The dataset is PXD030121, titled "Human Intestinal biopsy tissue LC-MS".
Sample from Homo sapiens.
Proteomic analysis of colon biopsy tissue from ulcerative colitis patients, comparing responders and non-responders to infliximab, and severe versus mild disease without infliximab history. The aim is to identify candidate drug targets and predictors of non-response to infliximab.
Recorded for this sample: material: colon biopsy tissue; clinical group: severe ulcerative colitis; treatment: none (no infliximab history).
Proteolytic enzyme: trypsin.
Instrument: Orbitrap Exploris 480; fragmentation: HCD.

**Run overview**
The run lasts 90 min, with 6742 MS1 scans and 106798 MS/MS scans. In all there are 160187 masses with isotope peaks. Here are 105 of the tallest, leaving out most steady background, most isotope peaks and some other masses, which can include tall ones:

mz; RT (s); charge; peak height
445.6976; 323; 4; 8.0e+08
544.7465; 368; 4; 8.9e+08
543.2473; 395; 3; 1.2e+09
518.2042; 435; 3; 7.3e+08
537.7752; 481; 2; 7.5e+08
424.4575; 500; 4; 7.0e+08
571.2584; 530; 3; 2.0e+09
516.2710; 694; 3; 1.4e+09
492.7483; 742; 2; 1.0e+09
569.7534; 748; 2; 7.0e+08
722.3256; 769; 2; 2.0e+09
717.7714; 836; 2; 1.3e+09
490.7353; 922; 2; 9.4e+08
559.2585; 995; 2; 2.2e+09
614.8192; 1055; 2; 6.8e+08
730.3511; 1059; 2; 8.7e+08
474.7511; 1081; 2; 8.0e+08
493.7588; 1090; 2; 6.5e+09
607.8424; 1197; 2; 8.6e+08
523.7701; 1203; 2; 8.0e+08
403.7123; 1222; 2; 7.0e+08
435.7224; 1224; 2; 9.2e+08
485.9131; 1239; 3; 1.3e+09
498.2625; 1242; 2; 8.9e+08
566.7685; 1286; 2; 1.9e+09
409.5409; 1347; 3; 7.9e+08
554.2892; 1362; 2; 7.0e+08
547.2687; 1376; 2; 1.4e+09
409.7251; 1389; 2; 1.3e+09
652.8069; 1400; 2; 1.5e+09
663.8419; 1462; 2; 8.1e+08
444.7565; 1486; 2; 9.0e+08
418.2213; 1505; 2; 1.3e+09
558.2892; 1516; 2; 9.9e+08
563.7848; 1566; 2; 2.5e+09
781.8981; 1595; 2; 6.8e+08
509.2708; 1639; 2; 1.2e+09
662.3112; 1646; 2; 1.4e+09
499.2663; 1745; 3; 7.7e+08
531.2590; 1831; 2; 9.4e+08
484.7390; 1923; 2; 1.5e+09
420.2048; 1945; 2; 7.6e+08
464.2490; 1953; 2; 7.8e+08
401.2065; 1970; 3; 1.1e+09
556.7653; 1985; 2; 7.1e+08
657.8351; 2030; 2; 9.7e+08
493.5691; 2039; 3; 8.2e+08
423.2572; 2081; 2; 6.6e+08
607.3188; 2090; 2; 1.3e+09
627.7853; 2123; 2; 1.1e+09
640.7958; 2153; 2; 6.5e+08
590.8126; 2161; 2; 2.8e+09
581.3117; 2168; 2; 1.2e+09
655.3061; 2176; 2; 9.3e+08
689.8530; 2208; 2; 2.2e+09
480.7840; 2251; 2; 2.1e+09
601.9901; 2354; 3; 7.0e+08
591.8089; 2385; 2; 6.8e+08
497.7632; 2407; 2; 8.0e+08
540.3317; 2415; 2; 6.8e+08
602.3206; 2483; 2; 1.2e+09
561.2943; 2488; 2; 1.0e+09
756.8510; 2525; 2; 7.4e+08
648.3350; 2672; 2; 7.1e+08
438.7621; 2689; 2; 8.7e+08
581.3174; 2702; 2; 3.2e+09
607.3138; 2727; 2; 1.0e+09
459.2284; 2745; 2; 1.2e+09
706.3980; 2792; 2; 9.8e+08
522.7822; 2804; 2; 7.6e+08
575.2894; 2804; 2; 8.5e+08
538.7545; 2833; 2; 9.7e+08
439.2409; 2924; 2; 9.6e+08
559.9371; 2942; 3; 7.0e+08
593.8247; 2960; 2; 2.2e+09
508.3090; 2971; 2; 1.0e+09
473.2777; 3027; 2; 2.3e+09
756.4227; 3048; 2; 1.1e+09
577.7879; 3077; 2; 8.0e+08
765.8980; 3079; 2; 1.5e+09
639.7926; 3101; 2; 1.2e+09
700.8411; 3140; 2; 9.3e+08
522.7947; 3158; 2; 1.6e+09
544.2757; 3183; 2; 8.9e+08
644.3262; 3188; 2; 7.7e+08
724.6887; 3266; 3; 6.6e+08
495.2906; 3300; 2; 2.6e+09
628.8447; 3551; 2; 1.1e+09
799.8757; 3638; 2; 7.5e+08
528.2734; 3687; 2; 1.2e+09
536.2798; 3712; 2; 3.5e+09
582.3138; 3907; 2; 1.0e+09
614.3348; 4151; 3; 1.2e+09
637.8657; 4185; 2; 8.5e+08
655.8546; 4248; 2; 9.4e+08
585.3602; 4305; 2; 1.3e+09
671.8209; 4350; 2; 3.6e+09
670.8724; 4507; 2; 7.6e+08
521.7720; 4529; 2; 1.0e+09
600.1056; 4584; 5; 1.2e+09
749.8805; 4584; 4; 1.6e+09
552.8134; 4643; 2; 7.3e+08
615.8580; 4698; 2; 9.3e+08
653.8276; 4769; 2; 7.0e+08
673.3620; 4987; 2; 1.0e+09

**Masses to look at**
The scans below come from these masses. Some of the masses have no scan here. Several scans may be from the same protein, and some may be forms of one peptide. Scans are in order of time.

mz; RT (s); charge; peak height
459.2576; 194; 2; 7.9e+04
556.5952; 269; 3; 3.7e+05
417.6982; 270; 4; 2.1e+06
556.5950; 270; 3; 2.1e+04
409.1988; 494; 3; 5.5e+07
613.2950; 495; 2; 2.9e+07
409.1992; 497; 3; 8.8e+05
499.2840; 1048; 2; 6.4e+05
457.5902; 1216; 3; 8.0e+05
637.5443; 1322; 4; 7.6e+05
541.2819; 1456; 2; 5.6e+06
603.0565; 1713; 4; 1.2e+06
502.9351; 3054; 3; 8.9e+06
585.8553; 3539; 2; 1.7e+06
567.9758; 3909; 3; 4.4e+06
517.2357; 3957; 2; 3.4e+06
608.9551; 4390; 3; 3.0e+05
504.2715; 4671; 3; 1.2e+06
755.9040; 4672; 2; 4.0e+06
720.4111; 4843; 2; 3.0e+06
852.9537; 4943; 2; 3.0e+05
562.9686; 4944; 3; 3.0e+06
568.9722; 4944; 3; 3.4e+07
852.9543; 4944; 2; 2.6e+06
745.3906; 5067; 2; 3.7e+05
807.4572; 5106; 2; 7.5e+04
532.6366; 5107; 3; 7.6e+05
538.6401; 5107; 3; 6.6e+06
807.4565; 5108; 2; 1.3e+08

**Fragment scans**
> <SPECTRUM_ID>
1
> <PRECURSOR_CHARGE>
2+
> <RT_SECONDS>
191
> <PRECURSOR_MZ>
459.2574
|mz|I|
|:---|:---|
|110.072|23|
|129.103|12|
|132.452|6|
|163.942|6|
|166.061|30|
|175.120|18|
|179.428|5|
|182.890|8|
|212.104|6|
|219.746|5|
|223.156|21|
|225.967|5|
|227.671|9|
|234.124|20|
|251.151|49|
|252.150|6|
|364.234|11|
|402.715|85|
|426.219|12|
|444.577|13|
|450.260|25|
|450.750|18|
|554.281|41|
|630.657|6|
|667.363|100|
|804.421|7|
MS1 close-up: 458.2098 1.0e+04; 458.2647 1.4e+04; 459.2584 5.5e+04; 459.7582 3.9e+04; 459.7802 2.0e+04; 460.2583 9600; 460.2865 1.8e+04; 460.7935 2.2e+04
Leading candidate: IHLQHNR (confidence 99%)
Explained peaks:
110.072	imm. H
175.120	y_1
223.156	a_2
251.151	b_2
364.234	b_3
402.715	y_6²⁺
426.219	y_3
554.281	y_4
667.363	y_5
804.421	y_6

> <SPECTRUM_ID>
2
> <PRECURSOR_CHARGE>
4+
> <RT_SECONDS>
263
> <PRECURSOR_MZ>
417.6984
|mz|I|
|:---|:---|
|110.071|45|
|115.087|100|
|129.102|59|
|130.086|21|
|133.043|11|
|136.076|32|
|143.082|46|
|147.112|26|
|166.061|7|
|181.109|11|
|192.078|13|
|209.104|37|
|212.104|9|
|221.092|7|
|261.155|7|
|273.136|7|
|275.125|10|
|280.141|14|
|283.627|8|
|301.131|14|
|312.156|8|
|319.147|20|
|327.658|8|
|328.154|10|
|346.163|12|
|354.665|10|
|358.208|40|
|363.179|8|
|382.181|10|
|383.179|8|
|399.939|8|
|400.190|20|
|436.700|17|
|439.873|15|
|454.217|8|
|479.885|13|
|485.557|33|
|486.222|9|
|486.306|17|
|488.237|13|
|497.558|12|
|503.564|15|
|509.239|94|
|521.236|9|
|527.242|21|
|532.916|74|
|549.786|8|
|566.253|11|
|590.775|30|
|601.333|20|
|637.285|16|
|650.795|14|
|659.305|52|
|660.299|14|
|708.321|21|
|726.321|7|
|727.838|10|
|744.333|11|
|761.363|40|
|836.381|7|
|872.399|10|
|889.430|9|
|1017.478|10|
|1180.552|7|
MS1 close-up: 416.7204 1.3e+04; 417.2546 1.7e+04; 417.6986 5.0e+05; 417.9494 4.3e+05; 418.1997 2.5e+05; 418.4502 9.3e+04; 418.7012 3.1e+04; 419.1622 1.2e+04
Leading candidate: AAAHHYGAQC[Carbamidomethyl]DKPNK (confidence 99%)
Explained peaks:
110.071	imm. H
115.087	a_2
129.102	y_1-H2O
130.086	y_1-NH3
133.043	imm. C(cam)
136.076	imm. Y
143.082	b_2
147.112	y_1
181.109	internal AH-CO
209.104	internal AH
212.104	internal PN
221.092	internal YG
261.155	y_2
273.136	internal HY-CO
275.125	internal HH
280.141	internal AAH
301.131	internal HY
346.163	internal AHH
354.665	b_7²⁺
358.208	y_3
382.181	y_13⁴⁺
399.939	y_14⁴⁺
436.700	y_7-NH3²⁺
439.873	y_11³⁺
454.217	b_9²⁺
485.557	y_12³⁺
486.306	y_4
488.237	b_5
509.239	y_9²⁺
532.916	y_14³⁺
590.775	y_10²⁺
601.333	y_5
650.795	y_11-NH3²⁺
659.305	y_11²⁺
708.321	b_7
727.838	y_12²⁺
744.333	y_6-NH3
761.363	y_6
872.399	y_7-NH3
889.430	y_7
1017.478	y_9
1180.552	y_10

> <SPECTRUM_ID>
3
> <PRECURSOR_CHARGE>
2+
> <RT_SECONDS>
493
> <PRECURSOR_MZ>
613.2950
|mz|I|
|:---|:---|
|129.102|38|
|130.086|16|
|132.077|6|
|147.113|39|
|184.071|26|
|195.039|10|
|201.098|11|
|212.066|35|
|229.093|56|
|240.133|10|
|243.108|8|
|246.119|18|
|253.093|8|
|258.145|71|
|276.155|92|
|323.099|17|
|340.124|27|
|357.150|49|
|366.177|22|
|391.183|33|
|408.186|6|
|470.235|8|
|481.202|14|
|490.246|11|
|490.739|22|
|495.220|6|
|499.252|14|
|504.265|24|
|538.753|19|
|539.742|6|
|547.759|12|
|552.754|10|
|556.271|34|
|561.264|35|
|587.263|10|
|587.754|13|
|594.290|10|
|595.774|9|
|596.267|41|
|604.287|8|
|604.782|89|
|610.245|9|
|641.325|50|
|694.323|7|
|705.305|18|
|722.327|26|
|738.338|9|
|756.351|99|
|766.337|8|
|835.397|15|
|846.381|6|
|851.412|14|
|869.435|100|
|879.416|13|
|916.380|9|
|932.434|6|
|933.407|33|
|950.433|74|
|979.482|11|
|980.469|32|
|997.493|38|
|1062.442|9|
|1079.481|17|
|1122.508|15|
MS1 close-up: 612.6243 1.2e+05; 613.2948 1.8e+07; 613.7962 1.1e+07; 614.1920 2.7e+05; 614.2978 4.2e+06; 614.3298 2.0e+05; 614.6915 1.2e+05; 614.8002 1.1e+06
Leading candidate: NNQIDHIDEK (confidence 99%)
Explained peaks:
129.102	y_1-H2O
130.086	y_1-NH3
147.113	y_1
201.098	a_2
212.066	b_2-NH3
229.093	b_2
243.108	internal NQ
253.093	internal DH
258.145	y_2-H2O
276.155	y_2
340.124	b_3-NH3
357.150	b_3
366.177	internal IDH
391.183	y_3
470.235	b_4
481.202	internal DHID
490.246	y_8-H2O²⁺
490.739	y_8-NH3²⁺
495.220	internal HIDE
499.252	y_8²⁺
504.265	y_4
547.759	y_9-NH3²⁺
556.271	y_9²⁺
604.287	prec-H2O²⁺
604.782	prec-NH3²⁺
641.325	y_5
694.323	a_6
722.327	b_6
738.338	y_6-H2O
756.351	y_6
835.397	b_7
869.435	y_7
933.407	b_8-NH3
950.433	b_8
979.482	y_8-H2O
980.469	y_8-NH3
997.493	y_8
1062.442	b_9-NH3
1079.481	b_9

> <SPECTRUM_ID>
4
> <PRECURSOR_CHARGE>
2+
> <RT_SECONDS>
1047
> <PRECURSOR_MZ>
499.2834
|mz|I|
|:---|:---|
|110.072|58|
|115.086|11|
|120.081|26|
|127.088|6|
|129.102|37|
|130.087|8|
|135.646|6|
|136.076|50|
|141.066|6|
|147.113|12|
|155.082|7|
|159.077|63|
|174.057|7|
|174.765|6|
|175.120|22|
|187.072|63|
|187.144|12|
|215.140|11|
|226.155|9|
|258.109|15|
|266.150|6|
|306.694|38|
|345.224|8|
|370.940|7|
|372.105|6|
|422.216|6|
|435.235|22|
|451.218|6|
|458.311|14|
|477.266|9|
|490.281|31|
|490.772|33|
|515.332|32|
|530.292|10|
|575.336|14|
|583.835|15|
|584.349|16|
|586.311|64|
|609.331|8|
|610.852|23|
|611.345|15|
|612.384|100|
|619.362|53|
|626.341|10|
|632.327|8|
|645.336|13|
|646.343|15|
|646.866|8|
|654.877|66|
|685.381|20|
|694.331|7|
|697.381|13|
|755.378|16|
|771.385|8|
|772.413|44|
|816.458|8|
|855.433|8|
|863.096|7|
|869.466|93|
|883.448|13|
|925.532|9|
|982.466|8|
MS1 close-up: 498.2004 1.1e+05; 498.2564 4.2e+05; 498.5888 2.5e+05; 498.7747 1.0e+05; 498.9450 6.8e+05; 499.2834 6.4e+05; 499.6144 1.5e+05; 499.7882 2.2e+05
Leading candidate: KPSVPWQR (confidence 98%)
Explained peaks:
175.120	y_1
226.155	b_2
435.235	y_7²⁺
490.281	prec-H2O²⁺
490.772	prec-NH3²⁺
586.311	y_4
685.381	y_5
772.413	y_6
869.466	y_7

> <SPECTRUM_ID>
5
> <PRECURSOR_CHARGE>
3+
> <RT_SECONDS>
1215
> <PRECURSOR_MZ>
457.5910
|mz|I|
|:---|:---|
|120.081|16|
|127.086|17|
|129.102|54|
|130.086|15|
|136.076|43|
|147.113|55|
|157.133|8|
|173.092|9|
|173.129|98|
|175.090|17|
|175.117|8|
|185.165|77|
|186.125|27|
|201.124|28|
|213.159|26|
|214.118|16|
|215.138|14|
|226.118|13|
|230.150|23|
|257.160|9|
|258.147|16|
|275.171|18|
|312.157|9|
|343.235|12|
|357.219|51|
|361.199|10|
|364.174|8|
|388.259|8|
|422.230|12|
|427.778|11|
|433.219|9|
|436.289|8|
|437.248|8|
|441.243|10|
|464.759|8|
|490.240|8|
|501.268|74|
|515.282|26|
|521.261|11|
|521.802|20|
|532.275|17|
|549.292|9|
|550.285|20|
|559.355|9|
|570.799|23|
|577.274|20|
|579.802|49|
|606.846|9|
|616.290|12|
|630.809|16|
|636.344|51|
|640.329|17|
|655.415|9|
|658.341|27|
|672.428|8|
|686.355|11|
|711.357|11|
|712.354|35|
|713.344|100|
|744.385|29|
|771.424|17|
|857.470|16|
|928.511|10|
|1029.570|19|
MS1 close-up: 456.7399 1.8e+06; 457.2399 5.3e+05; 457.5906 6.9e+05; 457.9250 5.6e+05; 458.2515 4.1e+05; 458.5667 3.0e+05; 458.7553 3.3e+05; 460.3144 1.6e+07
Leading candidate: VLETALKDPEQK (confidence 99%)
Explained peaks:
129.102	y_1-H2O
130.086	y_1-NH3
147.113	y_1
185.165	a_2
213.159	b_2
257.160	y_2-H2O
258.147	y_2-NH3
275.171	y_2
464.759	y_8²⁺
501.268	y_4
515.282	y_9²⁺
570.799	y_10-H2O²⁺
579.802	y_10²⁺
616.290	y_5
636.344	y_11²⁺
744.385	y_6
857.470	y_7
928.511	y_8
1029.570	y_9

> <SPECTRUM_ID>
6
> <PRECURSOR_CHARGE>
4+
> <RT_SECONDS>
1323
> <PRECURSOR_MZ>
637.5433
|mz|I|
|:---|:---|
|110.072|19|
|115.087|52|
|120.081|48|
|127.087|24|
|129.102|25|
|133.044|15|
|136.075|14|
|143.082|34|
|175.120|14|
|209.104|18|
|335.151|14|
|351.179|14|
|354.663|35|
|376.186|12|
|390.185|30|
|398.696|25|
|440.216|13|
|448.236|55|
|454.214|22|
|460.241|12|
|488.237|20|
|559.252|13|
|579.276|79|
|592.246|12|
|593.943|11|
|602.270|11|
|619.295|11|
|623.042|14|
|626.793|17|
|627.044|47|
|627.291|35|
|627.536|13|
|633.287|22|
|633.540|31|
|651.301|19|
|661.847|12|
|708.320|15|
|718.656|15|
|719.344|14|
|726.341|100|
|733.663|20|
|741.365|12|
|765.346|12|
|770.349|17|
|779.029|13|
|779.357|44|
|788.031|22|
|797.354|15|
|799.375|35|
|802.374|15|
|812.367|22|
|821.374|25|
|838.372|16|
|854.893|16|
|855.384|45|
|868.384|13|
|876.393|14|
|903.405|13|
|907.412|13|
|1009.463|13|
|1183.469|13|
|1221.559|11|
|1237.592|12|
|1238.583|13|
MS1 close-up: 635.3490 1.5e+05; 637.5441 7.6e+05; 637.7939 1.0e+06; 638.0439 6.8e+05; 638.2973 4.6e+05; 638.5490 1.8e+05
Against scan 2, this peptide measures about 879.38 Da heavier. The peaks in common include scan 2's b_2, b_5, b_7, b_7²⁺ and b_9²⁺. Shifted by that mass: that scan's y_3 to 1237.592 (y_9 here).
Leading candidate: AAAHHYGAQC[Carbamidomethyl]DKPNK[Carbamyl]EFMLC[Carbamidomethyl]R (confidence 90%)
Explained peaks:
110.072	imm. H
115.087	a_2
120.081	imm. F
133.044	imm. C(cam)
136.075	imm. Y
143.082	b_2
175.120	y_1
209.104	internal AH
335.151	y_2
351.179	b_4
354.663	b_7²⁺
390.185	b_8²⁺
448.236	y_3
454.214	b_9²⁺
460.241	a_5
488.237	b_5
579.276	y_4
619.295	y_9²⁺
633.287	prec-NH3⁴⁺
633.540	prec-NH3⁴⁺ iso1
651.301	b_6
708.320	b_7
726.341	y_5
779.357	b_8
802.374	y_19³⁺
812.367	y_12-NH3²⁺
838.372	y_6-NH3
855.384	y_6
876.393	y_13-NH3²⁺
907.412	b_9
1009.463	y_7-NH3
1237.592	y_9

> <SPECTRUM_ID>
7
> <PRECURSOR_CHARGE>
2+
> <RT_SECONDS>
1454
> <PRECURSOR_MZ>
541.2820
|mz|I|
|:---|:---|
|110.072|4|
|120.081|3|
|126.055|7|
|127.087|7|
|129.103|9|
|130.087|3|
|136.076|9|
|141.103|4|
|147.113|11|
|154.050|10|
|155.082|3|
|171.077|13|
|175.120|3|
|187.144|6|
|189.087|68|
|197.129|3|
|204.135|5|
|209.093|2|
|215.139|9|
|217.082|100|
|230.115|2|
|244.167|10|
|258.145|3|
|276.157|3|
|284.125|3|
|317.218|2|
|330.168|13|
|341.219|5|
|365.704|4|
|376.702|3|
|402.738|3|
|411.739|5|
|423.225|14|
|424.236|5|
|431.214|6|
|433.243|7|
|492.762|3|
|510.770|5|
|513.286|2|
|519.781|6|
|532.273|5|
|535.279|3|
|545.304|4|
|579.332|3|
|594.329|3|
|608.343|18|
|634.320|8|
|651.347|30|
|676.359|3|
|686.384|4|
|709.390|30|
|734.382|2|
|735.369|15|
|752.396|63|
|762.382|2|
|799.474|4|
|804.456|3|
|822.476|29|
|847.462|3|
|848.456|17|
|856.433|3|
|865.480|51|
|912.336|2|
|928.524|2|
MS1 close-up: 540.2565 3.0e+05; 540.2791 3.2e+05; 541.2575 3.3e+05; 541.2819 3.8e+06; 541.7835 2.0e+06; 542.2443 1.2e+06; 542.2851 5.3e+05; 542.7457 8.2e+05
Leading candidate: SELTGK[Carbamyl]FEK (confidence 90%)
Explained peaks:
120.081	imm. F
129.103	y_1-H2O
130.087	y_1-NH3
147.113	y_1
187.144	internal LT-CO
189.087	a_2
197.129	internal LT-H2O
215.139	internal LT
217.082	b_2
258.145	y_2-H2O
276.157	y_2
330.168	b_3
376.702	y_6²⁺
423.225	y_3
424.236	y_7-H2O²⁺
431.214	b_4
433.243	y_7²⁺
532.273	prec-H2O²⁺
594.329	y_4
634.320	y_5-NH3
651.347	y_5
734.382	y_6-H2O
735.369	y_6-NH3
752.396	y_6
847.462	y_7-H2O
848.456	y_7-NH3
865.480	y_7

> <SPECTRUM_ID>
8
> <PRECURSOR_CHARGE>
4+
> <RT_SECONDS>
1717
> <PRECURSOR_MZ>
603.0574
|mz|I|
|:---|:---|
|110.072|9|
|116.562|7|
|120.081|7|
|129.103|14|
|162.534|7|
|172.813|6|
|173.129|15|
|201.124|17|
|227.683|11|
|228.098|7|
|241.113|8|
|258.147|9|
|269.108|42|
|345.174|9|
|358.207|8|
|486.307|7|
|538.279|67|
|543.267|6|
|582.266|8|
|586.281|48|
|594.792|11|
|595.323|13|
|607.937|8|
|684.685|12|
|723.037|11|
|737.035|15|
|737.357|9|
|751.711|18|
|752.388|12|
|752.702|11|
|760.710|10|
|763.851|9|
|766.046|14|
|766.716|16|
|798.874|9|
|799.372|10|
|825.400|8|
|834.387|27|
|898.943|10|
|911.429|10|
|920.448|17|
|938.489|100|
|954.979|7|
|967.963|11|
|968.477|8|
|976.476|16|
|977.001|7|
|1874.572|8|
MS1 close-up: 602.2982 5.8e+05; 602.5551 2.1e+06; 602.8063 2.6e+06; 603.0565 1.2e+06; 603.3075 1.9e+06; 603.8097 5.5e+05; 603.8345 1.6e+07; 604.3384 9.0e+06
Leading candidate: ISSAVLK[Carbamyl]AAAHHYGAQC[Carbamidomethyl]DKPNK (confidence 40%)
Explained peaks:
110.072	imm. H
129.103	y_1-H2O
173.129	a_2
201.124	b_2
258.147	internal SAV
345.174	internal SSAV
358.207	y_3
486.307	y_4
582.266	y_10-NH3²⁺
684.685	b_19³⁺
737.035	y_20³⁺
752.388	b_15-NH3²⁺
766.046	y_21³⁺
798.874	y_14²⁺
799.372	y_14²⁺ iso1
834.387	y_15²⁺
911.429	y_16-NH3²⁺
967.963	y_17-NH3²⁺
976.476	y_17²⁺

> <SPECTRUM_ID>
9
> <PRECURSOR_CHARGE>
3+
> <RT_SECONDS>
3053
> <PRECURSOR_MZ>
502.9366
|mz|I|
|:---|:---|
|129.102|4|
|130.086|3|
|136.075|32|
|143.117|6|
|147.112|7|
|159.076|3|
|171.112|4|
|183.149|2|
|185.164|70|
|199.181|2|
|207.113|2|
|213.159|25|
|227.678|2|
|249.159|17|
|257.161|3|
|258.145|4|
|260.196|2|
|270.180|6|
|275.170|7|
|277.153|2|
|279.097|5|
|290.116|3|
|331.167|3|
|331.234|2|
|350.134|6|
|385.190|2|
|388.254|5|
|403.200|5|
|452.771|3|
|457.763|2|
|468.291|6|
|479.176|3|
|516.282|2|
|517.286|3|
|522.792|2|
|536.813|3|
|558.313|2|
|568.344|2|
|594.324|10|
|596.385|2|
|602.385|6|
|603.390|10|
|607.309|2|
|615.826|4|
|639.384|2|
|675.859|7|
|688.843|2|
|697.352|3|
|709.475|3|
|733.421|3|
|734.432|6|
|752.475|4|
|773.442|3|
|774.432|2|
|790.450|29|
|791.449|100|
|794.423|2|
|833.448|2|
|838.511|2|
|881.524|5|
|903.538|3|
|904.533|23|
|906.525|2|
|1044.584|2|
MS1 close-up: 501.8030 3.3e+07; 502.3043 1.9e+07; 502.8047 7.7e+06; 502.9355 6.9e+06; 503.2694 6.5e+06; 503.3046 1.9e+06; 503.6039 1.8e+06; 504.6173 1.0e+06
Leading candidate: LYDAYELK[Carbamyl]HALK (confidence 70%)
Explained peaks:
129.102	y_1-H2O
130.086	y_1-NH3
136.075	imm. Y
147.112	y_1
249.159	a_2
260.196	y_2
277.153	b_2
331.234	y_3
468.291	y_4
522.792	y_8²⁺
558.313	y_9²⁺
607.309	y_10-NH3²⁺
615.826	y_10²⁺
639.384	y_5
688.843	y_11-NH3²⁺
697.352	y_11²⁺
752.475	y_6
881.524	y_7
1044.584	y_8

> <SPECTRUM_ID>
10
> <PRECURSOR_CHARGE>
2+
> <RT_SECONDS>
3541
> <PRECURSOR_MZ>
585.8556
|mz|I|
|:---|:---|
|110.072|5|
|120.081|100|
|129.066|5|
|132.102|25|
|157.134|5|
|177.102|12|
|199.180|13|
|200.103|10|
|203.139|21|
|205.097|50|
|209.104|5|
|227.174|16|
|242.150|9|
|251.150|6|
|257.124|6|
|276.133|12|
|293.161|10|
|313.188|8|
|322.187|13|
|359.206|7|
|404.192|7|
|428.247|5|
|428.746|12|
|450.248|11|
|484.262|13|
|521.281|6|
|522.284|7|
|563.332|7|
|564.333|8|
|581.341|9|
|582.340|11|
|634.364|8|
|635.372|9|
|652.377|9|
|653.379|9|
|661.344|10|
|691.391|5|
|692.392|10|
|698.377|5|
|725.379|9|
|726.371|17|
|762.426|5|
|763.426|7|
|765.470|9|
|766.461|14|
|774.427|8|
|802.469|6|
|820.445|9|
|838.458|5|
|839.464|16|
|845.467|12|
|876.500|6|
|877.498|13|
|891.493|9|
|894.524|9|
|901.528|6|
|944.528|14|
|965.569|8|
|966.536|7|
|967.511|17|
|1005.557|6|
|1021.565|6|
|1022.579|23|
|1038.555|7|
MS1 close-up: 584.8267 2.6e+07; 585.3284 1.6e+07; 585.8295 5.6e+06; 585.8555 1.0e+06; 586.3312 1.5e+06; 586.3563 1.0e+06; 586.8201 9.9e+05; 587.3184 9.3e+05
Leading candidate: LIVALMK[Carbamyl]PSR (confidence 40%)
Explained peaks:
199.180	a_2
227.174	b_2
359.206	y_3
661.344	y_5
774.427	y_6
845.467	y_7
944.528	y_8

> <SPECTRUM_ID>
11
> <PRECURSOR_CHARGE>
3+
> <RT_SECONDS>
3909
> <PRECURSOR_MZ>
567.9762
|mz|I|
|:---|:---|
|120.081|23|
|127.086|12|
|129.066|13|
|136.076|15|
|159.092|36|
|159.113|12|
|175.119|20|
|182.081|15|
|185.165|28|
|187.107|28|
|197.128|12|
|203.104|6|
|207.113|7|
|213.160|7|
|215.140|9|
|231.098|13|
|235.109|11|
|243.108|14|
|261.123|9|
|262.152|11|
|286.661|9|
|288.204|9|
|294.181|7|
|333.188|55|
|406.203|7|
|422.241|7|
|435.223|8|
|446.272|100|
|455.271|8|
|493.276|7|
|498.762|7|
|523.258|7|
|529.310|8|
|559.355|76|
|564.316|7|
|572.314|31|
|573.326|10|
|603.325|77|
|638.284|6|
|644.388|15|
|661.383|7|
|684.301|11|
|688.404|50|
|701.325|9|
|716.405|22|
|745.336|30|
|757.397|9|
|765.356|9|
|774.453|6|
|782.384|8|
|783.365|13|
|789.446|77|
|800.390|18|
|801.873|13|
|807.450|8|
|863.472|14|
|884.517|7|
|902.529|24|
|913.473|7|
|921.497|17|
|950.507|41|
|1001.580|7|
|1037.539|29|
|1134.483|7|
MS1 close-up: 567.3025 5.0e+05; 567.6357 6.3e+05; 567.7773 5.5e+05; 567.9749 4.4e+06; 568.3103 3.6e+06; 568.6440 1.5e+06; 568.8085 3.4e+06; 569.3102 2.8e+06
Leading candidate: GAGTNEK[Carbamyl]VLTEIIASR (confidence 85%)
Explained peaks:
129.066	b_2
175.119	y_1
185.165	internal VL-CO
197.128	internal LT-H2O
203.104	internal TE-CO
213.160	internal VL
215.140	internal LT
231.098	internal TE
262.152	y_2
333.188	y_3
446.272	y_4
498.762	b_10-H2O²⁺
559.355	y_5
684.301	b_7-NH3
688.404	y_6
701.325	b_7
782.384	b_8-H2O
783.365	b_8-NH3
789.446	y_7
800.390	b_8
884.517	y_8-H2O
902.529	y_8
913.473	b_9

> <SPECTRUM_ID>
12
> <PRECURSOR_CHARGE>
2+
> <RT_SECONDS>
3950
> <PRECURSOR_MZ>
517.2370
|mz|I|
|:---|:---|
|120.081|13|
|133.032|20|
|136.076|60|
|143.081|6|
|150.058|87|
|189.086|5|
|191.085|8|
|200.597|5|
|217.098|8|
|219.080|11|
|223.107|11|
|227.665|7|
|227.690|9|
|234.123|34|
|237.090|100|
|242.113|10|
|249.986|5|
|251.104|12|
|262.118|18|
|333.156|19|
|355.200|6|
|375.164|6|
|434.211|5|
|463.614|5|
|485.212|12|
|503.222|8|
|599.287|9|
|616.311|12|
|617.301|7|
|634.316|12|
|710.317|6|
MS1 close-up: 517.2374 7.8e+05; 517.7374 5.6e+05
Leading candidate: NFATSLYSM (confidence 99%)
Explained peaks:
120.081	imm. F
136.076	imm. Y
150.058	y_1
189.086	internal TS
219.080	y_2-H2O
223.107	internal YS-CO
234.123	a_2
237.090	y_2
251.104	internal YS
262.118	b_2
333.156	b_3
503.222	b_5-H2O
616.311	b_6-H2O
634.316	b_6

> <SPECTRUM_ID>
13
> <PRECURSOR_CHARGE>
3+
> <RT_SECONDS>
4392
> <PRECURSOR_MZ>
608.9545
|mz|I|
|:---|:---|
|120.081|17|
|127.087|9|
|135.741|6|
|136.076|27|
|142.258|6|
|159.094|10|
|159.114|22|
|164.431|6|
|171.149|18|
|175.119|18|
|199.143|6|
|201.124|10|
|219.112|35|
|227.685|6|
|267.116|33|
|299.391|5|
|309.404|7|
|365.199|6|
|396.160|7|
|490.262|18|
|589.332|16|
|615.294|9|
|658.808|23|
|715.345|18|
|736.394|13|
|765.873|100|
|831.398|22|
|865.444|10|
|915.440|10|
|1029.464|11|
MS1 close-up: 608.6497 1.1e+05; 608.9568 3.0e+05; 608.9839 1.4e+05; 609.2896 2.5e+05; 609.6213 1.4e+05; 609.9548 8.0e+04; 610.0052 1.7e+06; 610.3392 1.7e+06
Leading candidate: YMTISGFQIEETIDR + a sodium ion in place of a proton (+21.982 Da) (site open) (confidence 40%)
Explained peaks:
120.081	imm. F
136.076	imm. Y
175.119	y_1
201.124	internal IS
267.116	a_2
396.160	b_3
615.294	y_10²⁺
658.808	y_11²⁺
715.345	y_12²⁺
765.873	y_13²⁺
831.398	y_14²⁺

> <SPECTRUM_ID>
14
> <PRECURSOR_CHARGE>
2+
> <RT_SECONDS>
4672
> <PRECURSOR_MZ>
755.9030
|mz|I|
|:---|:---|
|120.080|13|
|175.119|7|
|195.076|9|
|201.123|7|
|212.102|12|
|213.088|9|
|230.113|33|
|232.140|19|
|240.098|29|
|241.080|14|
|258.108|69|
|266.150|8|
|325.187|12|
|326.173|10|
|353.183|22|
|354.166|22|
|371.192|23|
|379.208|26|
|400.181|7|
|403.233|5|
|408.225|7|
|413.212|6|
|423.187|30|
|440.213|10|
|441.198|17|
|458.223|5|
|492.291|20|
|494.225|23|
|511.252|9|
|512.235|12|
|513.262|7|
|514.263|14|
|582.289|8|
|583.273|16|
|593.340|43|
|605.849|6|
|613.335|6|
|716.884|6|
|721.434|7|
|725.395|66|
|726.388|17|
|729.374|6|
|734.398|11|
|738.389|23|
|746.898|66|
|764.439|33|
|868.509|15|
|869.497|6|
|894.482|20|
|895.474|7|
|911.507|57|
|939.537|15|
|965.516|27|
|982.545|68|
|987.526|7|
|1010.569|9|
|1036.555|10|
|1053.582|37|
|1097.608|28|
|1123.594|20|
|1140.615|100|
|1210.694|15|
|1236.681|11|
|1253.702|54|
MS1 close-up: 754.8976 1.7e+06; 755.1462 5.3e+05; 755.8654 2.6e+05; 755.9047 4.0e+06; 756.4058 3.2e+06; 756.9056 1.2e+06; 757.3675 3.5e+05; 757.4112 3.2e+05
Leading candidate: QEISAAFK[Carbamyl]TLFGR (confidence 90%)
Explained peaks:
120.080	imm. F
175.119	y_1
201.123	internal IS
230.113	a_2
232.140	y_2
240.098	b_2-H2O
241.080	b_2-NH3
258.108	b_2
353.183	b_3-H2O
354.166	b_3-NH3
371.192	b_3
379.208	y_3
440.213	b_4-H2O
441.198	b_4-NH3
458.223	b_4
492.291	y_4
511.252	b_5-H2O
512.235	b_5-NH3
582.289	b_6-H2O
583.273	b_6-NH3
593.340	y_5
746.898	prec-H2O²⁺
764.439	y_6
894.482	y_7-NH3
911.507	y_7
965.516	y_8-NH3
982.545	y_8
1036.555	y_9-NH3
1053.582	y_9
1123.594	y_10-NH3
1140.615	y_10
1236.681	y_11-NH3
1253.702	y_11

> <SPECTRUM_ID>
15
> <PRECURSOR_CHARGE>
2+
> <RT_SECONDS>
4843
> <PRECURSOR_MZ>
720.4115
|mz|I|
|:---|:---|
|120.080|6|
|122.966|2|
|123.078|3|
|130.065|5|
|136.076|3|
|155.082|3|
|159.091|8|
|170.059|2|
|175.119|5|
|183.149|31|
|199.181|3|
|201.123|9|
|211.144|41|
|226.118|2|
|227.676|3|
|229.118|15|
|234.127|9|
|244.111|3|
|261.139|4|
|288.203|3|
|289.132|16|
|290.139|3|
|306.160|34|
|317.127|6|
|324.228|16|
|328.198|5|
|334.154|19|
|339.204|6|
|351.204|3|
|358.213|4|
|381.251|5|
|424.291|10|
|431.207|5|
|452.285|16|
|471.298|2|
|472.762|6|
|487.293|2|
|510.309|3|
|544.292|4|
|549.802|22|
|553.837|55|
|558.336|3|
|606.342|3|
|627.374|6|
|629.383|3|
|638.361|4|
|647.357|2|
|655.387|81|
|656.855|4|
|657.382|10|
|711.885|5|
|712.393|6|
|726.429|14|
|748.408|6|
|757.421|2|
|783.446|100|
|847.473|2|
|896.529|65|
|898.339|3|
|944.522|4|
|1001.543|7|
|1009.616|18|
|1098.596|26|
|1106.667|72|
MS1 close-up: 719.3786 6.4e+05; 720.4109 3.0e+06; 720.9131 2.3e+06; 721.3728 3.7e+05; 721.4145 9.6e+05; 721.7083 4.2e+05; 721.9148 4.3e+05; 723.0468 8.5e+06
Leading candidate: WFPLLGAPAGAALR (confidence 99%)
Explained peaks:
120.080	imm. F
159.091	imm. W
175.119	y_1
183.149	internal PL-CO
211.144	internal PL
226.118	internal GAP
288.203	y_2
306.160	a_2
324.228	internal PLL
328.198	y_7²⁺
334.154	b_2
339.204	internal LGAP
358.213	internal FPL
381.251	internal PLLG
431.207	b_3
452.285	internal PLLGA
471.298	internal FPLL
487.293	y_5
544.292	b_4
553.837	y_12²⁺
558.336	y_6
627.374	y_13²⁺
629.383	a_5
638.361	y_7-NH3
655.387	y_7
657.382	b_5
726.429	y_8
783.446	y_9
896.529	y_10
1009.616	y_11
1106.667	y_12

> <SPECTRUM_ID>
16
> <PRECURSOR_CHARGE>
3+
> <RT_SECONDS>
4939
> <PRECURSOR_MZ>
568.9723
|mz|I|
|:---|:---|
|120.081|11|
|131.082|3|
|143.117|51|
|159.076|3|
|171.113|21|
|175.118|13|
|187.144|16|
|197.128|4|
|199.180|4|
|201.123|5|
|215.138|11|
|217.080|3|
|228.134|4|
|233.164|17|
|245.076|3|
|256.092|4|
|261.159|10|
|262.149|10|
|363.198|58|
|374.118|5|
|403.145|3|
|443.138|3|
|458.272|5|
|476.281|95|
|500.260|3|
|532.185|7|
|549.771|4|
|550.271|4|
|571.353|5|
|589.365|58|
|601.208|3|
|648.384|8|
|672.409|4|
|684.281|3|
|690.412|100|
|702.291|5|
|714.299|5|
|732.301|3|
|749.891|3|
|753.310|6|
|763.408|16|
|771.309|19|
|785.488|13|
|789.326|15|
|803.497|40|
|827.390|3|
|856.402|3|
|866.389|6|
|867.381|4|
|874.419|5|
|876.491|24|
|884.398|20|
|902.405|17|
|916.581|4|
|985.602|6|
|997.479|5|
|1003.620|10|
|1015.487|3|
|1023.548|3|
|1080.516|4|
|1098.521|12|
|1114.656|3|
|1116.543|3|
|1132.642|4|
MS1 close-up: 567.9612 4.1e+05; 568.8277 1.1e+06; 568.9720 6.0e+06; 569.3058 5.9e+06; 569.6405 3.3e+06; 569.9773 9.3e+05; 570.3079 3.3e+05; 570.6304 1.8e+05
Leading candidate: GLGTDEESILTLLTSR (confidence 99%)
Explained peaks:
131.082	internal GT-CO
143.117	a_2
159.076	internal GT
171.113	b_2
175.118	y_1
187.144	internal LT-CO
197.128	internal LT-H2O
201.123	internal SI
215.138	internal LT
217.080	internal TD
228.134	b_3
245.076	internal DE
262.149	y_2
363.198	y_3
374.118	internal DEE
403.145	internal GTDE
458.272	y_4-H2O
476.281	y_4
571.353	y_5-H2O
589.365	y_5
672.409	y_6-H2O
684.281	b_7-H2O
690.412	y_6
702.291	b_7
771.309	b_8-H2O
785.488	y_7-H2O
789.326	b_8
803.497	y_7
874.419	a_9
884.398	b_9-H2O
902.405	b_9
916.581	y_8
985.602	y_9-H2O
997.479	b_10-H2O
1003.620	y_9
1015.487	b_10
1098.521	b_11-H2O
1114.656	y_10-H2O
1116.543	b_11
1132.642	y_10

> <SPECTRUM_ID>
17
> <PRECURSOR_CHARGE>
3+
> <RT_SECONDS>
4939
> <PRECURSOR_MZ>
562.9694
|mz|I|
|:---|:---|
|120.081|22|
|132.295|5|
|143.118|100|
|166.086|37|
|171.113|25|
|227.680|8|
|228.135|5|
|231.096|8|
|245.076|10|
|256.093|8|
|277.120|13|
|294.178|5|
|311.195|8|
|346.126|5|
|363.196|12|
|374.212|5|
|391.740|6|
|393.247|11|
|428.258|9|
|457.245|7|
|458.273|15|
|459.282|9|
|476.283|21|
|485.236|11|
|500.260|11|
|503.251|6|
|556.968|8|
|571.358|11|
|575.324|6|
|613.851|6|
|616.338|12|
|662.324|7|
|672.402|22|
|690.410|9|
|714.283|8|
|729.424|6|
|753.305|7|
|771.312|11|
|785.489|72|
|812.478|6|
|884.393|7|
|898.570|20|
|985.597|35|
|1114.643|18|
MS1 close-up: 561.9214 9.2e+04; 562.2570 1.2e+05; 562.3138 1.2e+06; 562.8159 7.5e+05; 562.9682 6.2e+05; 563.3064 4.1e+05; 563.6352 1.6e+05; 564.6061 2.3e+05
Leading candidate: GLGTDEESILT[Dehydrated]LLTSR (confidence 45%); GLGTDEESILTLLT[Dehydrated]SR (confidence 15%); GLGTDEESILTLLTS[Dehydrated]R (confidence 10%)
Explained peaks, assuming the first:
143.118	a_2
171.113	b_2
228.135	b_3
245.076	internal DE
346.126	internal TDE
363.196	y_3
393.247	y_7²⁺
458.273	y_4-H2O
476.283	y_4
556.968	prec-H2O³⁺
571.358	y_5-H2O
672.402	y_6
771.312	b_8-H2O
785.489	y_7
884.393	b_9-H2O
898.570	y_8
985.597	y_9
1114.643	y_10

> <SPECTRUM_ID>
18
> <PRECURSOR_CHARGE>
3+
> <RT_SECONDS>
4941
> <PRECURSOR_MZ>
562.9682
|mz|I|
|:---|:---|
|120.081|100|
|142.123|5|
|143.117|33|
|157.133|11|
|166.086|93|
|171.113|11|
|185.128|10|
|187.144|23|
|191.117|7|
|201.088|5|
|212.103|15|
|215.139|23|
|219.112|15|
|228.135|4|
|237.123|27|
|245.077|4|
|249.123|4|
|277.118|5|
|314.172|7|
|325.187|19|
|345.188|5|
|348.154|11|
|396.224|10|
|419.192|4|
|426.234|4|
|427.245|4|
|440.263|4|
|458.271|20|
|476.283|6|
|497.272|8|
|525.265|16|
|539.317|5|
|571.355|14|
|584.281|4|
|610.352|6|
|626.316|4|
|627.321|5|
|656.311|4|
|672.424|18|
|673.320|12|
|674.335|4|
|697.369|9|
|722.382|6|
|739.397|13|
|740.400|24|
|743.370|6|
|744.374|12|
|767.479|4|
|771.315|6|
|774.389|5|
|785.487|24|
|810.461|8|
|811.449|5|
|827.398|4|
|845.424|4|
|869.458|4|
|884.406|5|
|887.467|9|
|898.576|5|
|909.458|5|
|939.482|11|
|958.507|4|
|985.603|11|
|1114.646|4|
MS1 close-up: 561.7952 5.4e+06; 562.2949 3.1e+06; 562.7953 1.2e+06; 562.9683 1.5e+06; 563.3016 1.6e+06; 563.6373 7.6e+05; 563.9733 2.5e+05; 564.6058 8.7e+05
Relative to scan 16, the neutral mass is about 18.01 Da lighter. The peaks in common include scan 16's b_2 and b_3. Moved by the same mass: scan 16's y_3 to 345.188, y_4 to 458.271, y_5 to 571.355, y_7 to 785.487, y_8 to 898.576.
Leading candidate: GLGTDEESILTLLT[Dehydrated]SR (confidence 50%); GLGTDEESILTLLTS[Dehydrated]R (confidence 40%)
Explained peaks, assuming the first:
143.117	a_2
171.113	b_2
228.135	b_3
345.188	y_3
440.263	y_4-H2O
458.271	y_4
571.355	y_5
767.479	y_7-H2O
771.315	b_8-H2O
785.487	y_7
884.406	b_9-H2O
898.576	y_8
985.603	y_9
1114.646	y_10

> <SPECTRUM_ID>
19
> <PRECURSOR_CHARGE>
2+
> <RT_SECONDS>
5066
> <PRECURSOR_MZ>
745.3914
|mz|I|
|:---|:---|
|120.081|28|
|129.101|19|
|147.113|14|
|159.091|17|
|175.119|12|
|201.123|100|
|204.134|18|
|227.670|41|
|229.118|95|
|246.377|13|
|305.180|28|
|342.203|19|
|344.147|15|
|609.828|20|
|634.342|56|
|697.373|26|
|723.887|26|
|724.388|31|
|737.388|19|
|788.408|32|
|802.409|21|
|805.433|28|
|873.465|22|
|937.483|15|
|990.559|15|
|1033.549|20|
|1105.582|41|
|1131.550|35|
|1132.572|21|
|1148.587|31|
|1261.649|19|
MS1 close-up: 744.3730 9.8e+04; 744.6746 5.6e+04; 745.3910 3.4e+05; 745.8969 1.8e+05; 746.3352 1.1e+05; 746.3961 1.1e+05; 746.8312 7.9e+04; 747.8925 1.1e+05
Leading candidate: DLLDDLK[Carbamyl]SELTGK (confidence 90%)
Explained peaks:
129.101	y_1-H2O
147.113	y_1
201.123	a_2
204.134	y_2
229.118	b_2
305.180	y_3
342.203	b_3
344.147	internal LDD
634.342	y_6
788.408	y_7-NH3
805.433	y_7
1033.549	y_9
1131.550	y_10-NH3
1148.587	y_10
1261.649	y_11

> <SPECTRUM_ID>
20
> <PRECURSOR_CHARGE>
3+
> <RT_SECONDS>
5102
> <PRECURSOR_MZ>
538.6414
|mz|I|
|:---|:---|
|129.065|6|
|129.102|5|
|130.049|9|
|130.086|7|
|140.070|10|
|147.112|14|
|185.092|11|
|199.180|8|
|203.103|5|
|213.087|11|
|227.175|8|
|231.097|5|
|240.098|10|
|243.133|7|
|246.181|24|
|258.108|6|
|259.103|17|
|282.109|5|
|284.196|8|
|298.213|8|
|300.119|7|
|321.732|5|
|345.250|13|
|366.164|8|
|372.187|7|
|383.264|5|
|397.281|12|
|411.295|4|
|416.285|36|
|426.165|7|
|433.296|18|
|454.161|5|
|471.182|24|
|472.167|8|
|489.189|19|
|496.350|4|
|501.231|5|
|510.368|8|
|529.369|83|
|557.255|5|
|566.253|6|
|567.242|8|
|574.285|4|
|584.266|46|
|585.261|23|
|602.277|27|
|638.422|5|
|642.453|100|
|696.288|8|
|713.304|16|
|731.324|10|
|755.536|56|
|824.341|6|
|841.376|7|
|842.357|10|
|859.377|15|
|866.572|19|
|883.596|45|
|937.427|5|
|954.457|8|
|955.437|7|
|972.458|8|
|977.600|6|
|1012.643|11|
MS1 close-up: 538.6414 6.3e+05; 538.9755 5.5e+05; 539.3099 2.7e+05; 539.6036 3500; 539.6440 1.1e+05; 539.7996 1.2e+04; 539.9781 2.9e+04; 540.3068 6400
Leading candidate: ETSGNLEQLLLAVVK (confidence 99%)
Explained peaks:
129.102	y_1-H2O
130.086	y_1-NH3
147.112	y_1
199.180	internal LL-CO
203.103	a_2
213.087	b_2-H2O
227.175	internal LL
231.097	b_2
240.098	internal EQ-H2O
243.133	internal LE
246.181	y_2
258.108	internal EQ
259.103	internal SGN
284.196	internal LAV
298.213	internal LLA
300.119	b_3-H2O
321.732	y_6²⁺
345.250	y_3
372.187	internal SGNL
383.264	internal LAVV
397.281	internal LLAV
411.295	internal LLLA
416.285	y_4
471.182	b_5-H2O
472.167	b_5-NH3
489.189	b_5
529.369	y_5
574.285	a_6
584.266	b_6-H2O
602.277	b_6
642.453	y_6
713.304	b_7-H2O
731.324	b_7
755.536	y_7
841.376	b_8-H2O
842.357	b_8-NH3
859.377	b_8
866.572	y_8-NH3
883.596	y_8
954.457	b_9-H2O
955.437	b_9-NH3
972.458	b_9
1012.643	y_9

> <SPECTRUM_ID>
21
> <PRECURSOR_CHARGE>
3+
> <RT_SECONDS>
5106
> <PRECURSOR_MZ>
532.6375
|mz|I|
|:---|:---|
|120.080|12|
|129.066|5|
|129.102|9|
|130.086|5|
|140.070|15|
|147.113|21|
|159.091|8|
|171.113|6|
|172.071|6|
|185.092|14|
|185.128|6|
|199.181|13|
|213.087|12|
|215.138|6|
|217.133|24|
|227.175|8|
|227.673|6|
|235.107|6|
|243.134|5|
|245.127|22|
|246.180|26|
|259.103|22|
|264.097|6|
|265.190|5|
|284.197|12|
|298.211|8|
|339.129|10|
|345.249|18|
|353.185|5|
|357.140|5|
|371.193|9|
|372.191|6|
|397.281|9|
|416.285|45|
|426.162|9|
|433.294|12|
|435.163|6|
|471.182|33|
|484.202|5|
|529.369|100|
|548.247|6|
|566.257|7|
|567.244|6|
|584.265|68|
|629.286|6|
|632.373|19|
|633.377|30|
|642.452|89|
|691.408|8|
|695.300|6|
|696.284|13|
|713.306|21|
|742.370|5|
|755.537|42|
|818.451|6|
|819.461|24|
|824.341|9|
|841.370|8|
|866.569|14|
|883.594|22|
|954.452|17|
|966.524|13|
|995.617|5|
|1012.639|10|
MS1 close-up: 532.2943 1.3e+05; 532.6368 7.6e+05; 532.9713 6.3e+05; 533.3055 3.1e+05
Leading candidate: ET[Dehydrated]SGNLEQLLLAVVK (confidence 40%); ETS[Dehydrated]GNLEQLLLAVVK (confidence 25%); E[Dehydrated]TSGNLEQLLLAVVK (confidence 20%)
Explained peaks, assuming the first:
129.102	y_1-H2O
130.086	y_1-NH3
147.113	y_1
171.113	internal AV
172.071	internal GN
185.092	a_2
185.128	internal LA
199.181	internal LL-CO
213.087	b_2
215.138	internal LE-CO
227.175	internal LL
243.134	internal LE
246.180	y_2
259.103	internal SGN
265.190	y_5²⁺
284.197	internal LAV
298.211	internal LLA
339.129	b_4-H2O
345.249	y_3
357.140	b_4
371.193	internal LEQ
397.281	internal LLAV
416.285	y_4
471.182	b_5
529.369	y_5
566.257	b_6-H2O
567.244	b_6-NH3
584.265	b_6
642.452	y_6
695.300	b_7-H2O
696.284	b_7-NH3
713.306	b_7
755.537	y_7
824.341	b_8-NH3
841.370	b_8
866.569	y_8-NH3
883.594	y_8
954.452	b_9
995.617	y_9-NH3
1012.639	y_9

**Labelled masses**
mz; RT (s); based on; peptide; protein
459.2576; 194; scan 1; IHLQHNR; LUM
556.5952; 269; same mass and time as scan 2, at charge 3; AAAHHYGAQC[Carbamidomethyl]DKPNK; NDUFA8
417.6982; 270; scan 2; AAAHHYGAQC[Carbamidomethyl]DKPNK; NDUFA8
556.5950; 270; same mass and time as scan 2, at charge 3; AAAHHYGAQC[Carbamidomethyl]DKPNK; NDUFA8
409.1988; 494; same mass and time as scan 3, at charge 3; NNQIDHIDEK; LUM
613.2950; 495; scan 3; NNQIDHIDEK; LUM
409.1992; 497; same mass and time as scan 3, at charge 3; NNQIDHIDEK; LUM
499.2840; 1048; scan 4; KPSVPWQR; RASAL3
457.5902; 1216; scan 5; VLETALKDPEQK; ADGRE3
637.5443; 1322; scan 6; AAAHHYGAQC[Carbamidomethyl]DKPNK[Carbamyl]EFMLC[Carbamidomethyl]R; NDUFA8
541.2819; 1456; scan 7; SELTGK[Carbamyl]FEK; ANXA5
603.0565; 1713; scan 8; ISSAVLK[Carbamyl]AAAHHYGAQC[Carbamidomethyl]DKPNK (only a guess); NDUFA8, if the peptide is right
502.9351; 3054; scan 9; LYDAYELK[Carbamyl]HALK (uncertain); ANXA5, if the peptide is right
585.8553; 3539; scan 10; LIVALMK[Carbamyl]PSR (only a guess); ANXA5, if the peptide is right
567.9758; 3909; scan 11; GAGTNEK[Carbamyl]VLTEIIASR; ANXA5
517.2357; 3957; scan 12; NFATSLYSM; ANXA5
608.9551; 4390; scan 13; YMTISGFQIEETIDR with a sodium ion in place of a proton (+21.982 Da); the site is not settled (only a guess); ANXA5, if the peptide is right
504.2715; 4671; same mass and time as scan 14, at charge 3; QEISAAFK[Carbamyl]TLFGR; ANXA5
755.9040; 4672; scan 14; QEISAAFK[Carbamyl]TLFGR; ANXA5
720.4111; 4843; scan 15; WFPLLGAPAGAALR; RASAL3
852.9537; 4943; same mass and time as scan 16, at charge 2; GLGTDEESILTLLTSR; ANXA5
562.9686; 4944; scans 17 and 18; GLGTDEESILTLLT[Dehydrated]SR (site uncertain); ANXA5
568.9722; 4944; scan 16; GLGTDEESILTLLTSR; ANXA5
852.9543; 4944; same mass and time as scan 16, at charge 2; GLGTDEESILTLLTSR; ANXA5
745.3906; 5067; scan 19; DLLDDLK[Carbamyl]SELTGK; ANXA5
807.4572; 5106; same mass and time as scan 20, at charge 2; ETSGNLEQLLLAVVK; ANXA5
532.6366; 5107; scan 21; ET[Dehydrated]SGNLEQLLLAVVK (site uncertain); ANXA5
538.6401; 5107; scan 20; ETSGNLEQLLLAVVK; ANXA5
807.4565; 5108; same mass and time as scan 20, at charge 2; ETSGNLEQLLLAVVK; ANXA5

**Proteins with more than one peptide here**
- Scans 1 and 3: 2 peptides of Lumican (LUM, P51884). These scans cover residues 75-84 and 164-170 of its 338 residues.
- Scans 2 and 6: 2 peptides of NADH dehydrogenase [ubiquinone] 1 alpha subcomplex subunit 8 (NDUFA8, P51970). These scans cover residues 27-47 of its 172 residues. Scan 8 may belong here too.
- Scans 4 and 15: 2 peptides of RAS protein activator like-3 (RASAL3, Q86YV0). These scans cover residues 403-416 and 863-870 of its 1011 residues.
- Scans 7, 11, 12, 14, 16, 18, 19, 20 and 21: 7 peptides of Annexin A5 (ANXA5, P08758). These scans cover residues 30-45, 51-79, 102-117, 228-242 and 291-299 of its 320 residues. Scans 9, 10, 13 and 17 may belong here too.